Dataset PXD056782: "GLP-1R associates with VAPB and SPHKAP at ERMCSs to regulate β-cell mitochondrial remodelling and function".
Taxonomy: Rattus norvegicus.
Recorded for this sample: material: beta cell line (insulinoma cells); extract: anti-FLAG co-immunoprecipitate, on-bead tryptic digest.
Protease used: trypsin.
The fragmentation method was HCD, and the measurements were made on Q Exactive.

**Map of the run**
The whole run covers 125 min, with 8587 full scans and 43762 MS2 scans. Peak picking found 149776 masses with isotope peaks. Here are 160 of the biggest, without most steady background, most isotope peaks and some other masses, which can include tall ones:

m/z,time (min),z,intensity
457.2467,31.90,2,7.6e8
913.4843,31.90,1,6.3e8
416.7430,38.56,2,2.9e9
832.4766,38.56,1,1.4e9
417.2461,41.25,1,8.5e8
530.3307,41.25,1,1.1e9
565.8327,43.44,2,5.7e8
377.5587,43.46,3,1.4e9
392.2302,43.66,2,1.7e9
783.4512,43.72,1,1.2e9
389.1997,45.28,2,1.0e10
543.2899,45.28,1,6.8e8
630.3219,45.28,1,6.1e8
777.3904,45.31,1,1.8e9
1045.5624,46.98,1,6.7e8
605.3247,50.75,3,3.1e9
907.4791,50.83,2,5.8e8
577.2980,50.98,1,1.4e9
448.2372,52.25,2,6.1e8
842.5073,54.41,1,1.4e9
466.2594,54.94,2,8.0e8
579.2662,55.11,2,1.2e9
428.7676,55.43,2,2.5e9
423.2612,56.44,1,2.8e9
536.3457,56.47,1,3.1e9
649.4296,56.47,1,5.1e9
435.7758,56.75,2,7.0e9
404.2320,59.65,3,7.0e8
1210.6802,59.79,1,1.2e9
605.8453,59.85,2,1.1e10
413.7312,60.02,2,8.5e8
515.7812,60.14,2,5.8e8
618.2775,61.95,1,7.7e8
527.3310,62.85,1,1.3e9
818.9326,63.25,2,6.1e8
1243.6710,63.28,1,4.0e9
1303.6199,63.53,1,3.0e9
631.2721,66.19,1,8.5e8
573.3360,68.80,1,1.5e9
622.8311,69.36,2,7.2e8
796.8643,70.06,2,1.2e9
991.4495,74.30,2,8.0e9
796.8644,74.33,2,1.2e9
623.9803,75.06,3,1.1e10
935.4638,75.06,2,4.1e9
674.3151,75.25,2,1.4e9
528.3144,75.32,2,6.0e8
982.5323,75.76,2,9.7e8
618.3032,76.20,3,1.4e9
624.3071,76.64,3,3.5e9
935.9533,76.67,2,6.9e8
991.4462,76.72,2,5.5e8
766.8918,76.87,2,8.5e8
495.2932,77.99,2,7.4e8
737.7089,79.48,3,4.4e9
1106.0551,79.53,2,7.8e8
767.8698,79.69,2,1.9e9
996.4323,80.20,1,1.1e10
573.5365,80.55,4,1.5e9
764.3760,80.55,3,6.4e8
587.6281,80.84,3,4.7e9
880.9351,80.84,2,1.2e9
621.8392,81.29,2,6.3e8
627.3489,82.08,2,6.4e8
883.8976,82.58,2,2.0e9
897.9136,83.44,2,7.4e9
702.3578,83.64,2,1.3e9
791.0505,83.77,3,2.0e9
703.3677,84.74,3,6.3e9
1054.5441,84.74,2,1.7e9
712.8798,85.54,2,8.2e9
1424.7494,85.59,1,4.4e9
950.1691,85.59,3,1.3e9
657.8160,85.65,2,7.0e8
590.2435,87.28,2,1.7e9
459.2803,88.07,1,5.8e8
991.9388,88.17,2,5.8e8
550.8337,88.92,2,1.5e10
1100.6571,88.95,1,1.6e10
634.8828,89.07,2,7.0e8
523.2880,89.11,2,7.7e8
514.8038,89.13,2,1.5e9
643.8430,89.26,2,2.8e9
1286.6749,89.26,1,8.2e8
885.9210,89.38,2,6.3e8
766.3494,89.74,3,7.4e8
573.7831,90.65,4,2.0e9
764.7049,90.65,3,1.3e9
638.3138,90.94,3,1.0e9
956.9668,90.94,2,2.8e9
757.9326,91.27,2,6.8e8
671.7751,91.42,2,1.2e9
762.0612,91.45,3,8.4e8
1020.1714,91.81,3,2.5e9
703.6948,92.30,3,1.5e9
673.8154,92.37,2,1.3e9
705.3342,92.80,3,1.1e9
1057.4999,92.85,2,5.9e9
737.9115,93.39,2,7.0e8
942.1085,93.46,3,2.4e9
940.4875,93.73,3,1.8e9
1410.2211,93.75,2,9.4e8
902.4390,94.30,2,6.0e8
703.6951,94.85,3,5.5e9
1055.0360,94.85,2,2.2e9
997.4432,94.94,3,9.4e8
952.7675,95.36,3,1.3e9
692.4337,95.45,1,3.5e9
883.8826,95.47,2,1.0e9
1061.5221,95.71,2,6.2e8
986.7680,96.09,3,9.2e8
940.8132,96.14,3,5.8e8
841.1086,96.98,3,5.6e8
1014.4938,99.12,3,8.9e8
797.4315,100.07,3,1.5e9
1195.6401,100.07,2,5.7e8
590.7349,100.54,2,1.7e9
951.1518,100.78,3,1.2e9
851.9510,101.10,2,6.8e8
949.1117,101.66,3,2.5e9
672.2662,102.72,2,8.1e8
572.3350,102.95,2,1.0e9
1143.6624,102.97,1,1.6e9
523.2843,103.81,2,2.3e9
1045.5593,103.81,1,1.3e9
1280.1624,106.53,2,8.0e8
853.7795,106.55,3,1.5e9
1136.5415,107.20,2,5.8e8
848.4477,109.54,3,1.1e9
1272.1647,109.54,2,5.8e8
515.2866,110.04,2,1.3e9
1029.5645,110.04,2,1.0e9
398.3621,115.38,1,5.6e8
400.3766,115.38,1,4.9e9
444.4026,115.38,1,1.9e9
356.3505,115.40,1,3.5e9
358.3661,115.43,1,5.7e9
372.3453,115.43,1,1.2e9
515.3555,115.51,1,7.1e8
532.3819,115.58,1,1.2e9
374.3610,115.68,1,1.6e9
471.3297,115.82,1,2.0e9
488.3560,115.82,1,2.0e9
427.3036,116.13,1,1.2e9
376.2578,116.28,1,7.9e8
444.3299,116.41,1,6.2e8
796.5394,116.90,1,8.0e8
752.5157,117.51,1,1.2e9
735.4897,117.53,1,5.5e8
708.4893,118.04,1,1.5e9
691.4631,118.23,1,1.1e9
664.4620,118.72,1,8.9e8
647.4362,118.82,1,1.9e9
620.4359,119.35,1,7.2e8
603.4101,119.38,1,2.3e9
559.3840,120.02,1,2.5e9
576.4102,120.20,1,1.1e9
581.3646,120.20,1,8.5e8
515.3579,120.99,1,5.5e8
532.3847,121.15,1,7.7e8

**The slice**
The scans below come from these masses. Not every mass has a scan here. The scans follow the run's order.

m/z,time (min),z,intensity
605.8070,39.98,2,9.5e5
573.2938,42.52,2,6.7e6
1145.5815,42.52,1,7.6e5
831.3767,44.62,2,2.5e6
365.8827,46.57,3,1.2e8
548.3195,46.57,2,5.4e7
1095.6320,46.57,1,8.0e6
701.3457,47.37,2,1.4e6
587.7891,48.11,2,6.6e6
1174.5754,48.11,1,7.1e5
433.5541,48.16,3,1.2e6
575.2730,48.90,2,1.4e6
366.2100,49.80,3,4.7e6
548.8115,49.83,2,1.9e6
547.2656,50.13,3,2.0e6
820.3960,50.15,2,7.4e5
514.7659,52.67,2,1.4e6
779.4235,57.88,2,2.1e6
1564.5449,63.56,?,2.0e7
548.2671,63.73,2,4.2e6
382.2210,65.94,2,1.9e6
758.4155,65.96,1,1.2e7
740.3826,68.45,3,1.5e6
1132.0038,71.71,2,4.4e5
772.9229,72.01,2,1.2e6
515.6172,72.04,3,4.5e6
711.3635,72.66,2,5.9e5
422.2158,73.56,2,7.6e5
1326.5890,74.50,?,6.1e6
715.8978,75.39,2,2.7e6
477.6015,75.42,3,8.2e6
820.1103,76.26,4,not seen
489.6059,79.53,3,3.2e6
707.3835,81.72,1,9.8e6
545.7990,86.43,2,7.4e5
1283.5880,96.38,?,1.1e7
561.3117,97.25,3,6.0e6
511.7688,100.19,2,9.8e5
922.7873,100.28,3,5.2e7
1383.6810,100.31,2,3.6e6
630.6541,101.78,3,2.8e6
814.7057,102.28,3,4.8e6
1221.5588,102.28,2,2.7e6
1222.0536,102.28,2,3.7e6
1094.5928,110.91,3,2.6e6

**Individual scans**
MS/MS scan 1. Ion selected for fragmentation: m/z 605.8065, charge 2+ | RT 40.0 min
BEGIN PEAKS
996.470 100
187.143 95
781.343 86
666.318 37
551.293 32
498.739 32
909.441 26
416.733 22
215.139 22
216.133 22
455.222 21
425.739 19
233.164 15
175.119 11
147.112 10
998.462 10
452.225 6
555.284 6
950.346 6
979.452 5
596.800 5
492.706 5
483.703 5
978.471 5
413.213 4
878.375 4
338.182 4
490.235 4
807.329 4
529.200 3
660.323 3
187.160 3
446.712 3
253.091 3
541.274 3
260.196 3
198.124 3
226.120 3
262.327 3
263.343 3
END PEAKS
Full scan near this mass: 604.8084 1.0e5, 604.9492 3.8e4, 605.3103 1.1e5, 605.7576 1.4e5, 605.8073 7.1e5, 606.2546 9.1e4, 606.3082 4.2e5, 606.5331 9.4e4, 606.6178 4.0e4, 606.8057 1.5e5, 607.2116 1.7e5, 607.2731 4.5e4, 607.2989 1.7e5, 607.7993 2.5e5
What each peak is:
175.119  y1 +R
338.182  y2 +Y
452.225  y3 +N
551.293  y4 +V
666.318  y5 +D
781.343  y6 +D
909.441  y7 +K
455.222  y7^2
996.470  y8 +S
498.739  y8^2
555.284  y9^2 +L
215.139  b2 +TL
660.323  b6
446.712  y7-17^2
978.471  y8-18
979.452  y8-17
187.143  a2
596.800  p-18^2
198.124  int(SK-18)
216.133  int(SK)
Ranked matches:
1. TLSKDDVNYR	secure

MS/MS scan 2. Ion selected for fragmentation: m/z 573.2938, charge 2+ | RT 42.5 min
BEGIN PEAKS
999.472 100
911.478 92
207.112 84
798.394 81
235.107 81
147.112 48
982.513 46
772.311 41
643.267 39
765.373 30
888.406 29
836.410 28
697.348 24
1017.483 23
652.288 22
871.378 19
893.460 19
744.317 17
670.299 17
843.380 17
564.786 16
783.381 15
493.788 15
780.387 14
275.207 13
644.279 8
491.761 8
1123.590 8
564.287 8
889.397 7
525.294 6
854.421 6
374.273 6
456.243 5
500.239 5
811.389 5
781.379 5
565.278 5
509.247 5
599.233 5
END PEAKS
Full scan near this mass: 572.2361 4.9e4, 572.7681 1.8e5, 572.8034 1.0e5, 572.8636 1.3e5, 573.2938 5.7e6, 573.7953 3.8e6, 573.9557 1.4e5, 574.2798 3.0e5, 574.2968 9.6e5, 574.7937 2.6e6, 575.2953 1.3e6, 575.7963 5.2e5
What each peak is:
147.112  y1 +K
275.207  y2 +K
374.273  y3 +V
525.294  y4 +E[Cation:Na]
697.348  y6 +GD
798.394  y7 +T
911.478  y8 +L
456.243  y8^2
982.513  y9 +A
491.761  y9^2
235.107  b2 +YA
772.311  b7
871.378  b8 +V
999.472  b9 +K
500.239  b9^2
780.387  y7-18
893.460  y8-18
207.112  a2
744.317  a7
843.380  a8
564.287  p-18^2
Ranked matches:
1. YALTGDEVKK with a sodium ion in place of a proton (+21.982 Da) (unlocalised)	probable

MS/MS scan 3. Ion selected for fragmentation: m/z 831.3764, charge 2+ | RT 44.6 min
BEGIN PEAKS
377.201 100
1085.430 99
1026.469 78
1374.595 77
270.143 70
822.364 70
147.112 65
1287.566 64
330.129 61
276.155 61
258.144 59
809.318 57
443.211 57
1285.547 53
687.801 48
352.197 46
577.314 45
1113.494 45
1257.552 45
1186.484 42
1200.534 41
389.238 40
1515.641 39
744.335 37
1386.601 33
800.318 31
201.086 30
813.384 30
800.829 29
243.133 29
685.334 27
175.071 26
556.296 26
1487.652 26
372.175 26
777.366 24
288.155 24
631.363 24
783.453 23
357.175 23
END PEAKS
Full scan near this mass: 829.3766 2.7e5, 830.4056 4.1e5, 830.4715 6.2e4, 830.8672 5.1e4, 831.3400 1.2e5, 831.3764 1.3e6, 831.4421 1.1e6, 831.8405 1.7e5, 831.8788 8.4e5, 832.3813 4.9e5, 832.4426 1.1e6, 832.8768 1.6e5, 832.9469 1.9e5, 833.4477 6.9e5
What each peak is:
147.112  y1 +K
276.155  y2 +E
377.201  y3 +T
577.314  y5 +TV
1026.469  y10
1113.494  y11 +S
1200.534  y12 +S
1287.566  y13 +S
1374.595  y14 +S
687.801  y14^2
744.335  y15^2 +L
175.071  b2 +SS
288.155  b3 +L
1085.430  b12
1186.484  b13 +T
1285.547  b14 +V
1386.601  b15 +T
1515.641  b16 +E
258.144  y2-18
270.143  b3-18
357.175  b4-18
1257.552  a14
1487.652  a16
822.364  p-18^2
Ranked matches:
1. SSLSSSSPSAGDTVTEK with a sodium ion in place of a proton (+21.982 Da) (unlocalised)	probable

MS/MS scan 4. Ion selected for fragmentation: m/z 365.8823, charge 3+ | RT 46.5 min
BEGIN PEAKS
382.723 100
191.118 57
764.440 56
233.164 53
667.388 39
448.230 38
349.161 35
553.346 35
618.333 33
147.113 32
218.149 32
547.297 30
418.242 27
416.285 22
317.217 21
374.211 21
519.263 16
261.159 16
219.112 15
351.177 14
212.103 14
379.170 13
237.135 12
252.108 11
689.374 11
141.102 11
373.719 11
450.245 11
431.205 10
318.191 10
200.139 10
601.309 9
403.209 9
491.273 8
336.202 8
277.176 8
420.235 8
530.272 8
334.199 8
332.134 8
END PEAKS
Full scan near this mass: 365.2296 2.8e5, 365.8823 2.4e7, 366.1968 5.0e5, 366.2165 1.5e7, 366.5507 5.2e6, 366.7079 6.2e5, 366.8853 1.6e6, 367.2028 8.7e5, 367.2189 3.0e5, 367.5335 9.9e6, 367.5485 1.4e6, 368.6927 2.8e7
What each peak is:
147.113  y1 +K
218.149  y2 +A
317.217  y3 +V
416.285  y4 +V
553.346  y5 +H
277.176  y5^2
667.388  y6 +N
334.199  y6^2
764.440  y7 +P
382.723  y7^2
418.242  y8^2 +A
261.159  b2 +IF
200.139  y2-18
374.211  y7-17^2
233.164  a2
191.118  int(FA-28)
212.103  int(PN)
219.112  int(FA)
237.135  int(HV)
252.108  int(NH)
336.202  int(HVV)
349.161  int(PNH)
351.177  int(NHV)
448.230  int(PNHV)
450.245  int(NHVV)
547.297  int(PNHVV)
618.333  int(PNHVVA)
Ranked matches:
1. IFAPNHVVAK	secure

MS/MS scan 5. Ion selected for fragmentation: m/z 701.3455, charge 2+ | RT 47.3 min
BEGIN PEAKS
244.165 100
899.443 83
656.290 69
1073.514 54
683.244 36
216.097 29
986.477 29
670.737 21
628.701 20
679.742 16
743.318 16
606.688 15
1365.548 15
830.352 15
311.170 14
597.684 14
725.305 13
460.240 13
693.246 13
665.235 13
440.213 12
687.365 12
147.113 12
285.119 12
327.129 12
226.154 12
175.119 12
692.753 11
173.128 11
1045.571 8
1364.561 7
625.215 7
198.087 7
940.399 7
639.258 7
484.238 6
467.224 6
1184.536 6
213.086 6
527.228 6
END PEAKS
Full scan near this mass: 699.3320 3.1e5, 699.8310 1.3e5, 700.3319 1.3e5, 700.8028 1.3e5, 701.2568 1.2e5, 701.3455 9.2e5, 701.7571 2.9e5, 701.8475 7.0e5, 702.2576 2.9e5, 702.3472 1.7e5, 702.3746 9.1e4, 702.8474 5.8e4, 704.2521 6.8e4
What each peak is:
147.113  y1 +K
244.165  y2 +P
460.240  y4 +TD
687.365  y6 +NI
899.443  y8 +PD
986.477  y9 +S
1073.514  y10 +S
226.154  y2-18
1184.536  y11-17
311.170  b3-18
173.128  a2
198.087  int(SQ-18)
213.086  int(PD)
216.097  int(SQ)
327.129  int(PDN)
440.213  int(PDNI)
656.290  int(PDNITD)
Ranked matches:
1. LSQSSPDNITDPK	secure

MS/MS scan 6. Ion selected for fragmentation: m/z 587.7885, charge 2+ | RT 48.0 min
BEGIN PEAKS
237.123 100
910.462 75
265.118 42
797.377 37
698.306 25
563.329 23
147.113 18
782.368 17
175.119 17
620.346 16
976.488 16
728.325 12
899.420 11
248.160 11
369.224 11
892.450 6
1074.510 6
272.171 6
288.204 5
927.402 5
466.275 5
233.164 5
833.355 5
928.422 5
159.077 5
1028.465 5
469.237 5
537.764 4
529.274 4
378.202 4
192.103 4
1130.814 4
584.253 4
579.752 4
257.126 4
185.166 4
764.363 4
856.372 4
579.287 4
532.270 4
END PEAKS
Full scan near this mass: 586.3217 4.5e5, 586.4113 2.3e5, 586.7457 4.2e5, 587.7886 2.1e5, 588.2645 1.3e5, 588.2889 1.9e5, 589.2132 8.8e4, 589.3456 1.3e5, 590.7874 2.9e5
What each peak is:
147.113  y1 +K
248.160  y2 +T
698.306  y6
797.377  y7 +V
910.462  y8 +L
265.118  b2 +TY
378.202  b3 +L
728.325  b6 +VND[Cation:Na]
856.372  b7 +Q
1028.465  b9 +AT
892.450  y8-18
237.123  a2
Ranked matches:
1. TYLVNDQATK with a sodium ion in place of a proton (+21.982 Da); the site is not settled	probable

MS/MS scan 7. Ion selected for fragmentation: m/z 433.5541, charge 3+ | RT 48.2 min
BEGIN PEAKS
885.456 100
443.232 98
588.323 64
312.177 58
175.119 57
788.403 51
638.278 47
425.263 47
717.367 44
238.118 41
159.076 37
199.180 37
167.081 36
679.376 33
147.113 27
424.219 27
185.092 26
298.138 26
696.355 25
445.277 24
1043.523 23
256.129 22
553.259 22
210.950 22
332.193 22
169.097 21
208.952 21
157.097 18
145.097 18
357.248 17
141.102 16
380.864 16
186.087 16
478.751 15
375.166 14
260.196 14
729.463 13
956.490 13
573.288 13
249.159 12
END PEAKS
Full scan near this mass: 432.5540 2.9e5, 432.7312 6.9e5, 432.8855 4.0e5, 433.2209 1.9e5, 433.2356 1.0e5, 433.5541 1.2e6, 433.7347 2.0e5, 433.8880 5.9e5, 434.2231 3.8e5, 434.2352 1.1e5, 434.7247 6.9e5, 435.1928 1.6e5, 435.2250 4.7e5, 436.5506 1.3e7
What each peak is:
175.119  y1 +R
312.177  y2 +H
425.263  y3 +I
588.323  y4 +Y
717.367  y5 +E
788.403  y6 +A
885.456  y7 +P
443.232  y7^2
956.490  y8 +A
478.751  y8^2
1043.523  y9 +S
380.864  y10^3 +P
159.076  b2 +SA
256.129  b3 +P
238.118  b3-18
141.102  int(AP-28)
157.097  int(PS-28)
167.081  int(PS-18)
169.097  int(AP)
185.092  int(PS)
298.138  int(PAE)
424.219  int(PSAPA)
553.259  int(PSAPAE)
Ranked matches:
1. SAPSAPAEYIHR	secure

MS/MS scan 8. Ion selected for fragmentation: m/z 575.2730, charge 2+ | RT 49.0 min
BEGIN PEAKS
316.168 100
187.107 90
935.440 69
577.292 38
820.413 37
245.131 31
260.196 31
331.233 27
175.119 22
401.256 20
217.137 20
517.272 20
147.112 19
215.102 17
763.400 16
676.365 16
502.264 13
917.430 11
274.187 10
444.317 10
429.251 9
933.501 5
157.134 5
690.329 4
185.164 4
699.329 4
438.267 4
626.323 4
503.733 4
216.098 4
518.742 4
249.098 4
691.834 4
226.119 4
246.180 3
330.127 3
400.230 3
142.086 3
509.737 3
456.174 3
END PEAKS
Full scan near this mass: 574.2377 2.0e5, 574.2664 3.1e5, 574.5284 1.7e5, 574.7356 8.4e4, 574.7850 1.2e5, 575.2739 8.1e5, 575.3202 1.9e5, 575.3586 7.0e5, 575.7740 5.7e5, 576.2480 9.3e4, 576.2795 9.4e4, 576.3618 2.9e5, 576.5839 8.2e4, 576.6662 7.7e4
What each peak is:
175.119  y1 +R
274.187  y2 +V
577.292  y5 +SSE
676.365  y6 +V
763.400  y7 +S
820.413  y8 +G
935.440  y9 +D
215.102  b2 +DV
330.127  b3 +D
917.430  y9-18
456.174  b5-18
187.107  a2
Ranked matches:
1. DVDGSVSSEVR	secure

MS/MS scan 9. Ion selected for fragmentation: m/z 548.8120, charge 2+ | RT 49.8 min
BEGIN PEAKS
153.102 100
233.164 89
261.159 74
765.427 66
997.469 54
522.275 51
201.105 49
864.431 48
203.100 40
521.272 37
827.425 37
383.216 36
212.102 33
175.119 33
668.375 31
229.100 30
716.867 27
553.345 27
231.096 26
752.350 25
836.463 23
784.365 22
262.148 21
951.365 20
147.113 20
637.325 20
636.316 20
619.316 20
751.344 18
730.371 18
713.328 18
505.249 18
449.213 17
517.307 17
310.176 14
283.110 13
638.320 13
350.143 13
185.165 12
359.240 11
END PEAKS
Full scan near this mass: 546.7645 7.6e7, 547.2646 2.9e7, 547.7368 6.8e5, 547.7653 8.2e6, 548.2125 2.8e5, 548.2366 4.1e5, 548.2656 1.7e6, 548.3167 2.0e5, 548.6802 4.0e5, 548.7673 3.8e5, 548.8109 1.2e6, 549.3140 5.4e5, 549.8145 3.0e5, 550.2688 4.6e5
Relative to scan 4, this peptide measures about 0.98 Da heavier. Shared peaks include scan 4's b2, y1 and y5. Moved by the same mass, divided by the ion's charge: that scan's y6 to 668.375, y7 to 765.427, y7^2 to 383.216.
What each peak is:
147.113  y1 +K
553.345  y5
668.375  y6 +N[Deamidated]
765.427  y7 +P
383.216  y7^2
836.463  y8 +A
261.159  b2 +IF
233.164  a2
350.143  int(PN[Deamidated]H)
449.213  int(PN[Deamidated]HV)
619.316  int(PN[Deamidated]HVVA)
Ranked matches:
1. IFAPN[Deamidated]HVVAK	probable

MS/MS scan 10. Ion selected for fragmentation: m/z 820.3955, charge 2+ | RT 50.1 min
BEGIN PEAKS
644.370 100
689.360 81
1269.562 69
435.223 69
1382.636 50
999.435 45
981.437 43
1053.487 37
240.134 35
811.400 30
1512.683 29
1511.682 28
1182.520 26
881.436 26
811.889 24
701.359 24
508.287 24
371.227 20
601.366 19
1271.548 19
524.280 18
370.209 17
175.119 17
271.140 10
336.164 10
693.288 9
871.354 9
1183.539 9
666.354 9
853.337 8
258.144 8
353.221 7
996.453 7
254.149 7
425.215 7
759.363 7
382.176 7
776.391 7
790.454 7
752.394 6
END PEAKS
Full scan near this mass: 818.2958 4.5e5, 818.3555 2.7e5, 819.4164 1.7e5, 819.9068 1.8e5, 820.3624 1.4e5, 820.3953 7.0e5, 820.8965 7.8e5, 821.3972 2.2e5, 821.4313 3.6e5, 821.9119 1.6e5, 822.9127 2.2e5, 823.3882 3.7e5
What each peak is:
175.119  y1 +R
425.215  y3 +YS
524.280  y4 +V
752.394  y6 +VE
881.436  y7 +E
996.453  y8 +D
1053.487  y9 +G
1182.520  y10 +E
1269.562  y11 +S
1382.636  y12 +I
1511.682  y13 +E
258.144  b2 +KE
371.227  b3 +I
759.363  b7
240.134  b2-18
353.221  b3-18
871.354  b8-17
811.400  p-18^2
811.889  p-17^2
1512.683  y13 iso1
Ranked matches:
1. KEISEGDEVEVYSR	secure

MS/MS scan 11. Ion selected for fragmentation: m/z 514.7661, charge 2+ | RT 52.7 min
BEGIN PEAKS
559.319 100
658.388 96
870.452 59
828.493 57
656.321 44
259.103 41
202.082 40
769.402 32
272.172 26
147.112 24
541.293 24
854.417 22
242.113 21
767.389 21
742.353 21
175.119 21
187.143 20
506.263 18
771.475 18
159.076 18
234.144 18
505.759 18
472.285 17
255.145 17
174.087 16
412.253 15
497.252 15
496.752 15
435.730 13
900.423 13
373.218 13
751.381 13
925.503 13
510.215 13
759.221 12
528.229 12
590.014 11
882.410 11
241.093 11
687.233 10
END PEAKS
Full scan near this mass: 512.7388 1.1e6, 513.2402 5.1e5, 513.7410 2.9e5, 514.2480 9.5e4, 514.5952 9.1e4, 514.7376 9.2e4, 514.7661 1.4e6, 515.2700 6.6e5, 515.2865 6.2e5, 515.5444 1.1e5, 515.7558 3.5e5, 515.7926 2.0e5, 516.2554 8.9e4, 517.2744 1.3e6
What each peak is:
147.112  y1 +K
234.144  y2 +S
656.321  y6
769.402  y7 +L
870.452  y8 +T
435.730  y8^2
159.076  b2 +GT
510.215  b5 +TLD[Cation:Na]
882.410  b9
242.113  b3-18
854.417  a9
505.759  p-18^2
506.263  p-18^2 iso1
Ranked matches:
1. GTTLDLATSK with a sodium ion in place of a proton (+21.982 Da); the site is not settled	probable

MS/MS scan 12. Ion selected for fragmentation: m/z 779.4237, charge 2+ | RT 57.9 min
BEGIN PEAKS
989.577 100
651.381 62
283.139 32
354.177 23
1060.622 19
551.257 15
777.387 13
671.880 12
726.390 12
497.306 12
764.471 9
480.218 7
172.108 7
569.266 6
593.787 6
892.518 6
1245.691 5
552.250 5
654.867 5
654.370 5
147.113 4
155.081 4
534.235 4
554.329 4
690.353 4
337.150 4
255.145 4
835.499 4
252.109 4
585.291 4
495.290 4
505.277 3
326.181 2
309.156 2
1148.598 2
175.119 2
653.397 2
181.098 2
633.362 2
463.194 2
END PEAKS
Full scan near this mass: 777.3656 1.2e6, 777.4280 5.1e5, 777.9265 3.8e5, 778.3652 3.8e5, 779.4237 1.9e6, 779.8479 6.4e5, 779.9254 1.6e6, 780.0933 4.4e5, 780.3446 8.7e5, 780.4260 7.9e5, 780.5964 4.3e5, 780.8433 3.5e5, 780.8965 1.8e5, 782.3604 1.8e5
What each peak is:
147.113  y1 +K
497.306  y5
554.329  y6 +G
651.381  y7 +P
764.471  y8 +L
835.499  y9 +A
892.518  y10 +G
989.577  y11 +P
495.290  y11^2
1060.622  y12 +A
1245.691  y14 +GQ
671.880  y15^2 +P
569.266  b7
480.218  b6-18
551.257  b7-18
155.081  int(PG)
283.139  int(PGQ)
309.156  int(PGPG)
354.177  int(PGQA)
505.277  int(PGPGPV)
Ranked matches:
1. GGTPGQAPGALPGPGPVK	secure

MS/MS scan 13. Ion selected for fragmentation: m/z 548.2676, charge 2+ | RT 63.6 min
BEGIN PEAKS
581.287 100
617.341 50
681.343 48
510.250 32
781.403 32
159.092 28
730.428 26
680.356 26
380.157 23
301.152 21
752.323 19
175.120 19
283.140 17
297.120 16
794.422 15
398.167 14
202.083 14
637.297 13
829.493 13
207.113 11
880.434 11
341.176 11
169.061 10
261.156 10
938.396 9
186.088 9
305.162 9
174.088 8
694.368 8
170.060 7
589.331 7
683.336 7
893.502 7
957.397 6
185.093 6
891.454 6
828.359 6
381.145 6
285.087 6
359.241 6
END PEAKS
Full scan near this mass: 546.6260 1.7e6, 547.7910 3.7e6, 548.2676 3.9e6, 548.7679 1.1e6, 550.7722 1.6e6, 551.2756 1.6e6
What each peak is:
175.120  y1 +R
510.250  y4 +GMF
581.287  y5 +A
680.356  y6 +V
781.403  y7 +T
305.162  y2-17
891.454  y8-18
169.061  b2-18
297.120  b3-18
398.167  b4-18
Ranked matches:
1. EGQTVAGMFR	secure

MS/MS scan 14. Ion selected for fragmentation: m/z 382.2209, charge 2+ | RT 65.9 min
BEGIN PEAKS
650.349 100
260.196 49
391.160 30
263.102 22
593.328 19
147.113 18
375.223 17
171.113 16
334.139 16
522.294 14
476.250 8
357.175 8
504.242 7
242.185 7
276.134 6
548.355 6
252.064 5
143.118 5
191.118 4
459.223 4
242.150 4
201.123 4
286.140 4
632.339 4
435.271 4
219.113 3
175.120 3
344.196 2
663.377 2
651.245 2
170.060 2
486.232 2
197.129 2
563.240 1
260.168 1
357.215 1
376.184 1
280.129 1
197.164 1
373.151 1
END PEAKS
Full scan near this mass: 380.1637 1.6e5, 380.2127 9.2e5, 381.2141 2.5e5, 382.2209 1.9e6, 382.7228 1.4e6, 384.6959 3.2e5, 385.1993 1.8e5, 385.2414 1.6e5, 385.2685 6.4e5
What each peak is:
147.113  y1 +K
260.196  y2 +L
375.223  y3 +D
522.294  y4 +F
593.328  y5 +A
650.349  y6 +G
171.113  b2 +IG
242.150  b3 +A
504.242  b5 +FD
242.185  y2-18
357.215  y3-18
632.339  y6-18
486.232  b5-18
143.118  a2
476.250  a5
191.118  int(AF-28)
219.113  int(AF)
263.102  int(FD)
276.134  int(GAF)
334.139  int(AFD)
376.184  int(FDL)
391.160  int(GAFD)
Ranked matches:
1. IGAFDLK	secure

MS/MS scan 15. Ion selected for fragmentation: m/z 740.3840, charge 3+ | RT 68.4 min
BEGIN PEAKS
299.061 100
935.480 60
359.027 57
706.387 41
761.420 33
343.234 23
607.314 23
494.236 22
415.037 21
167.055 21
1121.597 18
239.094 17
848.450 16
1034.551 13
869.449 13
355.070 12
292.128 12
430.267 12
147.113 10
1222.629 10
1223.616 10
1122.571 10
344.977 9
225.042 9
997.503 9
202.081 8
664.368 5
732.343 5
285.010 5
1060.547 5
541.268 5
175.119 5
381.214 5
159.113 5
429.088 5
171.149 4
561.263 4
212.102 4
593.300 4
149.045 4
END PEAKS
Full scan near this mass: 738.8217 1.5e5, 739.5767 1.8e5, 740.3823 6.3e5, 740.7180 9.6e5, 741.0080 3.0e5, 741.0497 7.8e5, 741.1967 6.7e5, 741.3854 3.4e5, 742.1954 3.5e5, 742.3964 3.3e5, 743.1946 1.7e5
What each peak is:
147.113  y1 +K
343.234  y3 +PV
430.267  y4 +S
664.368  y6 +SF
761.420  y7 +P
381.214  y7^2
848.450  y8 +S
935.480  y9 +S
1034.551  y10 +V
1222.629  y12 +TS
494.236  b4
607.314  b5 +I
706.387  b6 +V
869.449  b7 +Y
997.503  b8 +Q
593.300  b10^2 +TS
541.268  b9-17^2
292.128  int(YQ)
Ranked matches:
1. INHEIVYQTSVSSPSFSPVK	secure

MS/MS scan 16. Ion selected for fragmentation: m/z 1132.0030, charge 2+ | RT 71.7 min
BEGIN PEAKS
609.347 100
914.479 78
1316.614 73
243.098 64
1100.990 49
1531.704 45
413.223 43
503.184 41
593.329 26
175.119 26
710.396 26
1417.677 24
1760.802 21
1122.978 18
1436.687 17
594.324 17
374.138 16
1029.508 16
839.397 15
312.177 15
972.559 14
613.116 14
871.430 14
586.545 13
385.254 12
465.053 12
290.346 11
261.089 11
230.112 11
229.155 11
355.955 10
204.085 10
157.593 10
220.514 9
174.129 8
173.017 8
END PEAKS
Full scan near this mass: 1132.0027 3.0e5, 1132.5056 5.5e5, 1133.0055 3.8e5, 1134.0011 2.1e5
What each peak is:
175.119  y1 +R
312.177  y2 +H
413.223  y3 +T
609.347  y5 +PV
710.396  y6 +T
914.479  y8 +GF
1029.508  y9 +D
1316.614  y12 +GTE
1417.677  y13 +T
1531.704  y14 +N
1760.802  y16 +TQ
243.098  b2 +[Acetyl]-AE
374.138  b3 +M
503.184  b4 +E
1122.978  p-18^2
230.112  int(TQ)
261.089  int(EM)
Ranked matches:
1. [Acetyl]-AEMETQNTGTEDGFTPVTHR	secure

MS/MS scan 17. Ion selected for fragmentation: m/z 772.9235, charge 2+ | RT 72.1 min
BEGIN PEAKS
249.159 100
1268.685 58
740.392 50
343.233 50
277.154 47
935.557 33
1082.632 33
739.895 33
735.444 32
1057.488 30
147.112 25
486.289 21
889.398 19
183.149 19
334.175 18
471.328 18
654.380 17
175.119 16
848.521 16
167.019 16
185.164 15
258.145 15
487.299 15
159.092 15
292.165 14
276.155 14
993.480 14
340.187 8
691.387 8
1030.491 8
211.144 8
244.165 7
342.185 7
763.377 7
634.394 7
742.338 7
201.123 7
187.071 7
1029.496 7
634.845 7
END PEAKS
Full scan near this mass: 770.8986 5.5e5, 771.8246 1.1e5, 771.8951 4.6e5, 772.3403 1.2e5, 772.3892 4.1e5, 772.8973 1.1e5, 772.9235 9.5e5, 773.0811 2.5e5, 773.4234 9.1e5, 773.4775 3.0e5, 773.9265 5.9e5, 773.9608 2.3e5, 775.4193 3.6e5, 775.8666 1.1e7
What each peak is:
147.112  y1 +K
343.233  y3 +PV
471.328  y4 +K
634.394  y5 +Y
735.444  y6 +T
848.521  y7 +I
935.557  y8 +S
1082.632  y9 +F
1268.685  y11 +GE
634.845  y11^2
691.387  y12^2 +L
277.154  b2 +YL
334.175  b3 +G
249.159  a2
187.071  int(GE)
201.123  int(SI)
292.165  int(YK)
Ranked matches:
1. YLGEFSITYKPVK	secure

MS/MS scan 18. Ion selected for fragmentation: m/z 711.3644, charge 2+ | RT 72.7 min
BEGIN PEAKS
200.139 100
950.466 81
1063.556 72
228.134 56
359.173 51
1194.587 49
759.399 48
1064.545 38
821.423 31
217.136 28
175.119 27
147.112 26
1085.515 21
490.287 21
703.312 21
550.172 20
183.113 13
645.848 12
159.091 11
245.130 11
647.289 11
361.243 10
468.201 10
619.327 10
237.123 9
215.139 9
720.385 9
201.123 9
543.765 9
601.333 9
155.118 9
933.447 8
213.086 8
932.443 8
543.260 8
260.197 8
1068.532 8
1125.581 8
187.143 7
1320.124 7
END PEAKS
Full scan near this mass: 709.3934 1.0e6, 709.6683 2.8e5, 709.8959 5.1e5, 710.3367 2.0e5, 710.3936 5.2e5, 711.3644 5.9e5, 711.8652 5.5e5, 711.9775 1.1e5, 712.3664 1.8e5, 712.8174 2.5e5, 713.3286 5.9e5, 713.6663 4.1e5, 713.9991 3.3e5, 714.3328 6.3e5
What each peak is:
147.112  y1 +K
260.197  y2 +I
361.243  y3 +T
490.287  y4 +E
619.327  y5 +E
720.385  y6 +T
821.423  y7 +T
950.466  y8 +E
1063.556  y9 +I
1194.587  y10 +M
228.134  b2 +NL
359.173  b3 +M
932.443  b8
933.447  y8-17
200.139  a2
187.143  int(TI-28)
215.139  int(TI)
217.136  int(LM-28)
245.130  int(LM)
Ranked matches:
1. NLMIETTEETIK	secure

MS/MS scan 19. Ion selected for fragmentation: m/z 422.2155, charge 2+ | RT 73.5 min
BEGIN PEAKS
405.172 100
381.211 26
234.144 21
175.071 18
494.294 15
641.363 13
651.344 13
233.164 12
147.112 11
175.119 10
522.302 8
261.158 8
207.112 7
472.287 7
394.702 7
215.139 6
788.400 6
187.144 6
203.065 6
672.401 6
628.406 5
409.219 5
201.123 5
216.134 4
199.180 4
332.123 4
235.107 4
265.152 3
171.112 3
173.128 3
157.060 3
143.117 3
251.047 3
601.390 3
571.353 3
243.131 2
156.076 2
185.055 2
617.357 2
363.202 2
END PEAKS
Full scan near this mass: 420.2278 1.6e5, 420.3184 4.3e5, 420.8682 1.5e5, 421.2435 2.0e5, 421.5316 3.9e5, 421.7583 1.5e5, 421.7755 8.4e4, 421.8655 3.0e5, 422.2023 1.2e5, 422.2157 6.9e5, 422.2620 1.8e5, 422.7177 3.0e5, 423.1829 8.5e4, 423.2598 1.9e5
What each peak is:
147.112  y1 +K
234.144  y2 +S
381.211  y3 +F
494.294  y4 +I
641.363  y5 +F
203.065  b2 +DS
216.134  y2-18
363.202  y3-18
185.055  b2-18
332.123  b3-18
175.071  a2
Ranked matches:
1. DSFIFSK	secure

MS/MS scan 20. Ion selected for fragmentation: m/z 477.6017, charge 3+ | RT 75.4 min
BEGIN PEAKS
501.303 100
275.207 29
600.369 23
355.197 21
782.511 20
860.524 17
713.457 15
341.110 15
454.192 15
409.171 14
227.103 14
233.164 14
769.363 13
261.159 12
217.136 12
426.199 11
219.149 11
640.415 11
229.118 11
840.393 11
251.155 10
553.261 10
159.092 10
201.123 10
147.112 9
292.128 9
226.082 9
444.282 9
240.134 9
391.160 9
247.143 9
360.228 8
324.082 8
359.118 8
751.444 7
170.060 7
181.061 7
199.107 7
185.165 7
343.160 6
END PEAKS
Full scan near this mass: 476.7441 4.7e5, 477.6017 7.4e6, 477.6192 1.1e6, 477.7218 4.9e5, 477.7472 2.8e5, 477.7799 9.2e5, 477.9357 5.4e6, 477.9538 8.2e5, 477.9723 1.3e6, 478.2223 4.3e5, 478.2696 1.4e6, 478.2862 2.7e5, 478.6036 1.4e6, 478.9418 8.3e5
What each peak is:
147.112  y1 +K
275.207  y2 +K
501.303  y4 +PE
251.155  y4^2
600.369  y5 +V
713.457  y6 +L
860.524  y7 +F
359.118  b3 +END
226.082  b2-18
341.110  b3-18
454.192  b4-18
553.261  b5-18
199.107  int(PE-28)
201.123  int(DL-28)
219.149  int(VF-28)
227.103  int(PE)
229.118  int(DL)
233.164  int(FL-28)
247.143  int(VF)
261.159  int(FL)
343.160  int(NDL)
355.197  int(PEK)
360.228  int(LVF)
Ranked matches:
1. ENDLVFLVPEKK	secure

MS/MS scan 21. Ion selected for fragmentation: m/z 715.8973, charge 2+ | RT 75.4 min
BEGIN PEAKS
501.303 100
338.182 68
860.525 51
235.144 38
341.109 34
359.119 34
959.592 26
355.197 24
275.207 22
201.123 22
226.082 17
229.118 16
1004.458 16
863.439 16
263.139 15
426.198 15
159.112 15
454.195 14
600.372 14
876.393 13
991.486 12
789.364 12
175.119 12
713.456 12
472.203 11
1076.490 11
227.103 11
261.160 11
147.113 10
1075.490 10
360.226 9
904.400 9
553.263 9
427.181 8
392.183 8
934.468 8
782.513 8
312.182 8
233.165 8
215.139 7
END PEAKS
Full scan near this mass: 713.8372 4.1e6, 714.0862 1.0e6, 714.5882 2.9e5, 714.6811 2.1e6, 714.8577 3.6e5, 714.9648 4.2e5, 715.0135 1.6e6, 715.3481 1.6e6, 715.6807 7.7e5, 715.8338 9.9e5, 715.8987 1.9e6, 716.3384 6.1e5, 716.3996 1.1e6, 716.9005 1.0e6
Same neutral mass as scan 20, in a different charge state and at about the same time. Recurring here: that scan's b3, y1, y2, y4, y5, y6 and y7.
What each peak is:
147.113  y1 +K
275.207  y2 +K
501.303  y4 +PE
600.372  y5 +V
713.456  y6 +L
860.525  y7 +F
959.592  y8 +V
359.119  b3 +END
472.203  b4 +L
226.082  b2-18
341.109  b3-18
454.195  b4-18
553.263  b5-18
201.123  int(DL-28)
227.103  int(PE)
229.118  int(DL)
233.165  int(FL-28)
261.160  int(FL)
355.197  int(PEK)
360.226  int(LVF)
Ranked matches:
1. ENDLVFLVPEKK	secure

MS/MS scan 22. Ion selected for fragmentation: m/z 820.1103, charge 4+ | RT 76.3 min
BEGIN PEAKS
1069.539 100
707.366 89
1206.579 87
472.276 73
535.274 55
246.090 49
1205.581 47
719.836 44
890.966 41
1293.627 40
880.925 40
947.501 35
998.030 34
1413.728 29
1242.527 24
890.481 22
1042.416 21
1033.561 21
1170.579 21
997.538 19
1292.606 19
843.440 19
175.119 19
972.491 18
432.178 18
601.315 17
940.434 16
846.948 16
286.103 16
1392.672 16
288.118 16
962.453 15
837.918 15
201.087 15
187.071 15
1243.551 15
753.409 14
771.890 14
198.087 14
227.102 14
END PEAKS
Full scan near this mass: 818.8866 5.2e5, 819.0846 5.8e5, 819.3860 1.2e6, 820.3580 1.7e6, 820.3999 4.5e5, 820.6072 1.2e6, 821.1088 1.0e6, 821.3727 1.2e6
What each peak is:
472.276  y4
601.315  y5 +E
843.440  y7 +EL
972.491  y8 +E
1069.539  y9 +P
535.274  y9^2
1170.579  y10 +T
432.178  b5
198.087  b3-18
288.118  int(SAE)
Ranked matches:
1. GSAESPDEGITTTEGEGECEQTPEELEPVEK	uncertain

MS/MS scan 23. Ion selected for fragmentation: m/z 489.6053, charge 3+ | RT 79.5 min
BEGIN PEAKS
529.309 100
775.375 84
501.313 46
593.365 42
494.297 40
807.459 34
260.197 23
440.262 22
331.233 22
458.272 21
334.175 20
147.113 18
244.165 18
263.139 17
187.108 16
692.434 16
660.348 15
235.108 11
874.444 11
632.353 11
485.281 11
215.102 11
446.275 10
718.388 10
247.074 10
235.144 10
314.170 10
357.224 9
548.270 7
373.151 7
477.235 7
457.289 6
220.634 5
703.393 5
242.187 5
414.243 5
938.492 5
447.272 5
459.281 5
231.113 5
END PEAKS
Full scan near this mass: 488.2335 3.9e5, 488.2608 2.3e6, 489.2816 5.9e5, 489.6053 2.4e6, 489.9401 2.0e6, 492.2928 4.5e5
What each peak is:
147.113  y1 +K
260.197  y2 +L
331.233  y3 +A
494.297  y4 +Y
593.365  y5 +V
692.434  y6 +V
807.459  y7 +D
938.492  y8 +M
242.187  y2-18
187.108  int(DV-28)
215.102  int(DV)
235.108  int(YA)
235.144  int(VY-28)
247.074  int(MD)
263.139  int(VY)
314.170  int(DVV)
334.175  int(VYA)
477.235  int(DVVY)
Ranked matches:
1. [Formyl]-KTVTAMDVVYALK	favoured
2. KTVT[Formyl]AMDVVYALK	outside chance

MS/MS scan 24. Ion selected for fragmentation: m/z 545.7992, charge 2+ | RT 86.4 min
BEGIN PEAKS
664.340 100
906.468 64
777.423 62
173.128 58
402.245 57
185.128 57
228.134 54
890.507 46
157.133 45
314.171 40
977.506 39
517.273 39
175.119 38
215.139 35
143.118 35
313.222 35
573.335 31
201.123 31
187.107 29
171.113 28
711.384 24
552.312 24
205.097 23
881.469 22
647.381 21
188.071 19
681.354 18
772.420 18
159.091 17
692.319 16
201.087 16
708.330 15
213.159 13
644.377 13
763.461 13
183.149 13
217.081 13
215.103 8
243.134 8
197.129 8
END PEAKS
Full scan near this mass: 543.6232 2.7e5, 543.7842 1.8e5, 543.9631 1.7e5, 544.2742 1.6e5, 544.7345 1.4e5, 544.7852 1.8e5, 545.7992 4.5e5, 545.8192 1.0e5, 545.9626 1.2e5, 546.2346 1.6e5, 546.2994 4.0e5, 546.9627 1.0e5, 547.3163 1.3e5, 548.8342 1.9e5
What each peak is:
175.119  y1 +R
402.245  y3 +LN
517.273  y4 +D
664.340  y5 +F
777.423  y6 +L
906.468  y7 +E
977.506  y8 +A
185.128  b2 +LA
314.171  b3 +E
157.133  a2
201.087  int(AE)
215.139  int(EL-28)
228.134  int(LN)
243.134  int(EL)
Ranked matches:
1. LAELFDLNR	secure

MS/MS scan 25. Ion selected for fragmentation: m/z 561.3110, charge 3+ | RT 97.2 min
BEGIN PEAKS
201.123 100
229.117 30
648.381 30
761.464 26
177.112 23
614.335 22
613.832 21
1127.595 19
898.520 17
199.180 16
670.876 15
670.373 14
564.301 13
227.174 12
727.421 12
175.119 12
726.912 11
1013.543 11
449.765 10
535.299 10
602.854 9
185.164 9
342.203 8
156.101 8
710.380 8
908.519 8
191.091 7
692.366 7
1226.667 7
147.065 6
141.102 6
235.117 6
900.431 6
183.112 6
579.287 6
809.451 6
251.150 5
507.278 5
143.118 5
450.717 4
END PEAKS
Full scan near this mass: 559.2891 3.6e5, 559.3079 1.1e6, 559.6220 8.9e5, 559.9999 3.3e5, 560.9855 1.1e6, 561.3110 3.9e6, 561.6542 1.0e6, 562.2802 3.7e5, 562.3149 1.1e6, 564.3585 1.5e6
What each peak is:
175.119  y1 +R
535.299  y4 +NFV
648.381  y5 +L
761.464  y6 +L
898.520  y7 +H
449.765  y7^2
1013.543  y8 +D
507.278  y8^2
1127.595  y9 +N
564.301  y9^2
1226.667  y10 +V
613.832  y10^2
670.373  y11^2 +L
726.912  y12^2 +L
229.117  b2 +DI
342.203  b3 +L
201.123  a2
199.180  int(IL-28)
227.174  int(IL)
251.150  int(HL)
614.335  y10^2 iso1
670.876  y11^2 iso1
Ranked matches:
1. DILLVNDHLLNFVR isolated at M+1	favoured

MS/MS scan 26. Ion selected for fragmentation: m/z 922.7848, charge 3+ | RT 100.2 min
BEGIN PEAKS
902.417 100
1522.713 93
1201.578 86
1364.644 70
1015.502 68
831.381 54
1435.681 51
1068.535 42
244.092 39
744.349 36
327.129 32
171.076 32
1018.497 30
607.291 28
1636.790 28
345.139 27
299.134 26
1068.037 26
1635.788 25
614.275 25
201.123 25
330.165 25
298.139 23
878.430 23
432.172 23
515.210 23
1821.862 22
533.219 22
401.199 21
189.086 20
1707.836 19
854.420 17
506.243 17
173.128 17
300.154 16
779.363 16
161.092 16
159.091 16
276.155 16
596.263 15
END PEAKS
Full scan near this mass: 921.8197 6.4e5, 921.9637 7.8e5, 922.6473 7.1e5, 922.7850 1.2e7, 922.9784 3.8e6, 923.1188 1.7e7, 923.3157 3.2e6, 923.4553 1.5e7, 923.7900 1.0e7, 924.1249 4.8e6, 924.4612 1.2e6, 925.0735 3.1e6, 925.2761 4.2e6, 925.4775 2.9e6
What each peak is:
276.155  y2 +EK
506.243  y4 +TE
607.291  y5 +T
744.349  y6 +H
831.381  y7 +S
902.417  y8 +A
1015.502  y9 +I
1201.578  y10 +W
1364.644  y11 +Y
1435.681  y12 +A
1522.713  y13 +S
1635.788  y14 +L
1821.862  y16 +DA
1018.497  y18^2 +TL
1068.037  y19^2 +V
189.086  b2 +ST
432.172  b4 +QD
533.219  b5 +T
171.076  b2-18
299.134  b3-18
515.210  b5-18
614.275  b6-18
161.092  a2
173.128  int(TV-28)
201.123  int(TV)
244.092  int(QD)
300.154  int(LDA)
327.129  int(TQD-18)
330.165  int(TLD)
345.139  int(TQD)
401.199  int(TLDA)
159.091  imm(W)
1068.535  y19^2 iso1
1636.790  y14 iso1
Ranked matches:
1. STQDTVVTLDALSAYWIASHTTEEK	secure

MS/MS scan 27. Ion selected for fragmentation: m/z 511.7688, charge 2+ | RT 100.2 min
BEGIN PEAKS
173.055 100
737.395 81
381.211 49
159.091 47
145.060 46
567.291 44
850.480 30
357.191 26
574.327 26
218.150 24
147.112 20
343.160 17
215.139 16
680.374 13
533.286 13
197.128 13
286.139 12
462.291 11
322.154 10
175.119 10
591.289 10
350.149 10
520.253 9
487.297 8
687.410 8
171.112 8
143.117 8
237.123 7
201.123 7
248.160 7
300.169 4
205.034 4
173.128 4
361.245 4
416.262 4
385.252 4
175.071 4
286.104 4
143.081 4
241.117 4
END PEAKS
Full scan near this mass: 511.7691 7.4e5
What each peak is:
147.112  y1 +K
218.150  y2 +A
381.211  y3 +Y
567.291  y4 +W
680.374  y5 +L
737.395  y6 +G
850.480  y7 +I
173.055  b1 +[Carbamyl]-E
286.139  b2 +I
343.160  b3 +G
201.123  y2-17
145.060  a1
143.117  int(IG-28)
171.112  int(IG)
300.169  int(LW)
322.154  int(WY-28)
350.149  int(WY)
357.191  int(GLW)
520.253  int(GLWY)
159.091  imm(W)
Ranked matches:
1. [Carbamyl]-EIGLWYAK	probable

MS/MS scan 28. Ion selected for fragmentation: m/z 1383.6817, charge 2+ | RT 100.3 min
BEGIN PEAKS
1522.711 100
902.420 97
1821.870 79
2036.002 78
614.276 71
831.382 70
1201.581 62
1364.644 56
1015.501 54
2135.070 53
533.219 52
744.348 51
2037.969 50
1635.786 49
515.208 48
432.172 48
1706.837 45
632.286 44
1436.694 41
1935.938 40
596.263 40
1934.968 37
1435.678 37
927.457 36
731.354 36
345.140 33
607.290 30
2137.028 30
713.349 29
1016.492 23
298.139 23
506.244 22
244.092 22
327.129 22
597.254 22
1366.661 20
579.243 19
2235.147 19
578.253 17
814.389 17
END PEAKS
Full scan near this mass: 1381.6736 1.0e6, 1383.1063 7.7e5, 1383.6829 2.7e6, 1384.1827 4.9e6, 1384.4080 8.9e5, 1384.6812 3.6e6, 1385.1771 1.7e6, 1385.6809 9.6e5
Same neutral mass as scan 26, at another charge and at about the same time. Recurring here: that scan's y8, y9, y10, y11, y12, y13, y14 and y16.
What each peak is:
506.244  y4
607.290  y5 +T
744.348  y6 +H
831.382  y7 +S
902.420  y8 +A
1015.501  y9 +I
1201.581  y10 +W
1364.644  y11 +Y
1435.678  y12 +A
1522.711  y13 +S
1635.786  y14 +L
1706.837  y15 +A
1821.870  y16 +D
2036.002  y18 +TL
2135.070  y19 +V
432.172  b4
533.219  b5 +T
632.286  b6 +V
731.354  b7 +V
515.208  b5-18
614.276  b6-18
713.349  b7-18
814.389  b8-18
244.092  int(QD)
327.129  int(TQD-18)
345.140  int(TQD)
Ranked matches:
1. STQDTVVTLDALSAYWIASHTTEEK	secure

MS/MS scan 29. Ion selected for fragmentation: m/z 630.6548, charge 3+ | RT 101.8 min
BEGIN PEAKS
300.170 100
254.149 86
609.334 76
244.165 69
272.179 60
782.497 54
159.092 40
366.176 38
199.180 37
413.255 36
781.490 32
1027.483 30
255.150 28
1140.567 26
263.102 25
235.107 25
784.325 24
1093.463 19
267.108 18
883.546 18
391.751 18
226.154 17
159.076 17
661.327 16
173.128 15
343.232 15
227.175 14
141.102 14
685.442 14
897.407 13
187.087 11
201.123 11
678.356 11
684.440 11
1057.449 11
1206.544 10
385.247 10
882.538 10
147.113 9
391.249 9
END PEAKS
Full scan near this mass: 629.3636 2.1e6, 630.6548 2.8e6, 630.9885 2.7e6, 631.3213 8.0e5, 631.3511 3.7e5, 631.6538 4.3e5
What each peak is:
147.113  y1 +K
244.165  y2 +P
343.232  y3 +V
609.334  y5 +EH
1093.463  y9
1206.544  y10 +I
159.076  b2 +AS
385.247  b4 +IL
226.154  y2-18
254.149  b3-18
366.176  int(EHV)
413.255  int(ILW)
159.092  imm(W)
Ranked matches:
1. ASILWLIGEYC[Dioxidation]EHVPK	probable

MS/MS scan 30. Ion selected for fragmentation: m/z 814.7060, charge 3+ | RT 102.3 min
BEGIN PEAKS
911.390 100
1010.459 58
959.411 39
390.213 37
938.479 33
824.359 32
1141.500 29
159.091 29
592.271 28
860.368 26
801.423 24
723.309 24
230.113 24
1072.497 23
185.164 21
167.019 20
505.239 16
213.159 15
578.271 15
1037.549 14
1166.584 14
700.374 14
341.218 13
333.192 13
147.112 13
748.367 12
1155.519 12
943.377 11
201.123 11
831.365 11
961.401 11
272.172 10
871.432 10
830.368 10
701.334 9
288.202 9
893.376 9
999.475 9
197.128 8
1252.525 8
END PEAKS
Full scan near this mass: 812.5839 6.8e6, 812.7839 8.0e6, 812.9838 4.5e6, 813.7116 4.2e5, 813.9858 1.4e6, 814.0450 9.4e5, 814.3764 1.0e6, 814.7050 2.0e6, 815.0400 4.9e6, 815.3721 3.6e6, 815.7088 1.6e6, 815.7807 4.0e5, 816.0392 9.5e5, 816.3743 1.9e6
What each peak is:
147.112  y1 +K
333.192  y2 +W
390.213  y3 +G
505.239  y4 +D
592.271  y5 +S
723.309  y6 +M
824.359  y7 +T
911.390  y8 +S
1010.459  y9 +V
1141.500  y10 +M
213.159  b2 +VL
341.218  b3 +Q
701.334  b6 +CQE
830.368  b7 +E
959.411  b8 +E
1072.497  b9 +L
893.376  y8-18
1252.525  y11-17
185.164  a2
230.113  int(TQ)
159.091  imm(W)
831.365  b7 iso1
Ranked matches:
1. VLQCQEEELTQMVSTMSDGWK	secure

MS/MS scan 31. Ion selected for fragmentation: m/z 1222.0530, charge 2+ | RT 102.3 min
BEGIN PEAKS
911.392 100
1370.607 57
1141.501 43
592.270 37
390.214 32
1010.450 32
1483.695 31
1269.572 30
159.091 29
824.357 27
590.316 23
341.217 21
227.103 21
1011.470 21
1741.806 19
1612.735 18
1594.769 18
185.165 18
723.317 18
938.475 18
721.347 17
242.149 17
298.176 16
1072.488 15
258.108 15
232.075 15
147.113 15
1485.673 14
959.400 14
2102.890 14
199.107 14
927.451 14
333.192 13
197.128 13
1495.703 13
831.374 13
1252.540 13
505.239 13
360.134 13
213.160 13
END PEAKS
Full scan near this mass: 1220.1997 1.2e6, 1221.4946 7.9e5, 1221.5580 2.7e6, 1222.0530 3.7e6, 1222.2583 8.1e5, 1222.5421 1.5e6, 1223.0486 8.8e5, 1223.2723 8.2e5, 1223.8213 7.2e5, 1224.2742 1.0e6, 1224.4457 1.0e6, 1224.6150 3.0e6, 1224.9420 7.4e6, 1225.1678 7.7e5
What each peak is:
147.113  y1 +K
333.192  y2 +W
390.214  y3 +G
505.239  y4 +D
592.270  y5 +S
723.317  y6 +M
824.357  y7 +T
911.392  y8 +S
1010.450  y9 +V
1141.501  y10 +M
1269.572  y11 +Q
1370.607  y12 +T
1483.695  y13 +L
1612.735  y14 +E
1741.806  y15 +E
213.160  b2 +VL
341.217  b3 +Q
959.400  b8
1072.488  b9 +L
1252.540  y11-17
185.165  a2
232.075  int(QC)
242.149  int(LQ)
258.108  int(QE)
360.134  int(QCQ)
159.091  imm(W)
Ranked matches:
1. VLQCQEEELTQMVSTMSDGWK isolated at M+1	secure

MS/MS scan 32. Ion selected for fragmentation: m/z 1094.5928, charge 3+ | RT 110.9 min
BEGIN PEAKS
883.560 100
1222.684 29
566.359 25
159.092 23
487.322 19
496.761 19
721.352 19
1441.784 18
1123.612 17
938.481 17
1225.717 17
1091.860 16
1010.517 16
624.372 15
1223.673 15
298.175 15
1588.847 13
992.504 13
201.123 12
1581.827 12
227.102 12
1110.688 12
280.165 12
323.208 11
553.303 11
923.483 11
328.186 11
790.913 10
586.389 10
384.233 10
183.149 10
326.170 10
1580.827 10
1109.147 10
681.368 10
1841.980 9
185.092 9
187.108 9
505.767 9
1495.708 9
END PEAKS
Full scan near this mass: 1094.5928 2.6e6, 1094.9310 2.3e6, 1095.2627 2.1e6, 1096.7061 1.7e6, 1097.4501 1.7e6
What each peak is:
487.322  y4
586.389  y5 +V
883.560  y8 +PSL
1110.688  y10 +NI
1225.717  y11 +D
1441.784  y13 +SE
1588.847  y14 +F
384.233  b3 +QRV
681.368  b6 +PAE
923.483  b8 +LE
1010.517  b9 +S
505.767  b9^2
1123.612  b10 +L
1222.684  b11 +V
1580.827  b15
790.913  b15^2
992.504  b9-18
496.761  b9-18^2
553.303  b10-18^2
185.092  int(PS)
187.108  int(SV)
201.123  int(SL)
280.165  int(IPS-18)
298.175  int(IPS)
328.186  int(VDL)
624.372  int(PSLVNI)
1581.827  b15 iso1
Ranked matches:
1. QRVPAELESLVGSVDLFSEDNIPSLVNILK	probable

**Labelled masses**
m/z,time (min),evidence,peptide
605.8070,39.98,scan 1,TLSKDDVNYR
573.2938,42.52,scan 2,"YALTGDEVKK, carrying a sodium ion in place of a proton (+21.982 Da) at an undetermined site"
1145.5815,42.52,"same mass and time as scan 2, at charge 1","YALTGDEVKK plus a sodium ion in place of a proton (+21.982 Da), site not determined"
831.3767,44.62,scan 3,"SSLSSSSPSAGDTVTEK plus a sodium ion in place of a proton (+21.982 Da), site not determined"
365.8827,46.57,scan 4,IFAPNHVVAK
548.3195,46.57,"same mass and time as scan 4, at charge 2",IFAPNHVVAK
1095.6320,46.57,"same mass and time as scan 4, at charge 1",IFAPNHVVAK
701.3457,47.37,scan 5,LSQSSPDNITDPK
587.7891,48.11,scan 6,TYLVNDQATK with a sodium ion in place of a proton (+21.982 Da); the site is not settled
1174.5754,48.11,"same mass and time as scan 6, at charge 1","TYLVNDQATK, carrying a sodium ion in place of a proton (+21.982 Da) at an undetermined site"
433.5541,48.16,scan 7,SAPSAPAEYIHR
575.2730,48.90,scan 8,DVDGSVSSEVR
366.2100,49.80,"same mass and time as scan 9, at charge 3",IFAPN[Deamidated]HVVAK
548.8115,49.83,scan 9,IFAPN[Deamidated]HVVAK
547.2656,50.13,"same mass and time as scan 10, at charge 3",KEISEGDEVEVYSR
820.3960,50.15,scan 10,KEISEGDEVEVYSR
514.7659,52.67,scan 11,GTTLDLATSK + a sodium ion in place of a proton (+21.982 Da) (site open)
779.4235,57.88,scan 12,GGTPGQAPGALPGPGPVK
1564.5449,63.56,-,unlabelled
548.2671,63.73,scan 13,EGQTVAGMFR
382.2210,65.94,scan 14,IGAFDLK
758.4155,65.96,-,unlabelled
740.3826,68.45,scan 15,INHEIVYQTSVSSPSFSPVK
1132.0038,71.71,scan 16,[Acetyl]-AEMETQNTGTEDGFTPVTHR
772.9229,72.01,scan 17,YLGEFSITYKPVK
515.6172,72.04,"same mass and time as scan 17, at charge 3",YLGEFSITYKPVK
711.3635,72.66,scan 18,NLMIETTEETIK
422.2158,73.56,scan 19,DSFIFSK
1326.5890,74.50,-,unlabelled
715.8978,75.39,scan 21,ENDLVFLVPEKK
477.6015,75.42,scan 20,ENDLVFLVPEKK
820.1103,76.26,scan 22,GSAESPDEGITTTEGEGECEQTPEELEPVEK (uncertain)
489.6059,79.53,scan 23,[Formyl]-KTVTAMDVVYALK (uncertain)
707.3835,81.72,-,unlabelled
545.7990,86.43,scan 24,LAELFDLNR
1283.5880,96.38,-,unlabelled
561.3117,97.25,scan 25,DILLVNDHLLNFVR isolated at M+1 (uncertain)
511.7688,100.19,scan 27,[Carbamyl]-EIGLWYAK
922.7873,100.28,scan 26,STQDTVVTLDALSAYWIASHTTEEK
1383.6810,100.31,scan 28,STQDTVVTLDALSAYWIASHTTEEK
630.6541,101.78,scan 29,ASILWLIGEYC[Dioxidation]EHVPK
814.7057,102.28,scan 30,VLQCQEEELTQMVSTMSDGWK
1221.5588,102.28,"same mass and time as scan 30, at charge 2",VLQCQEEELTQMVSTMSDGWK
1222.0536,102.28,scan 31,VLQCQEEELTQMVSTMSDGWK isolated at M+1
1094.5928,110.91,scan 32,QRVPAELESLVGSVDLFSEDNIPSLVNILK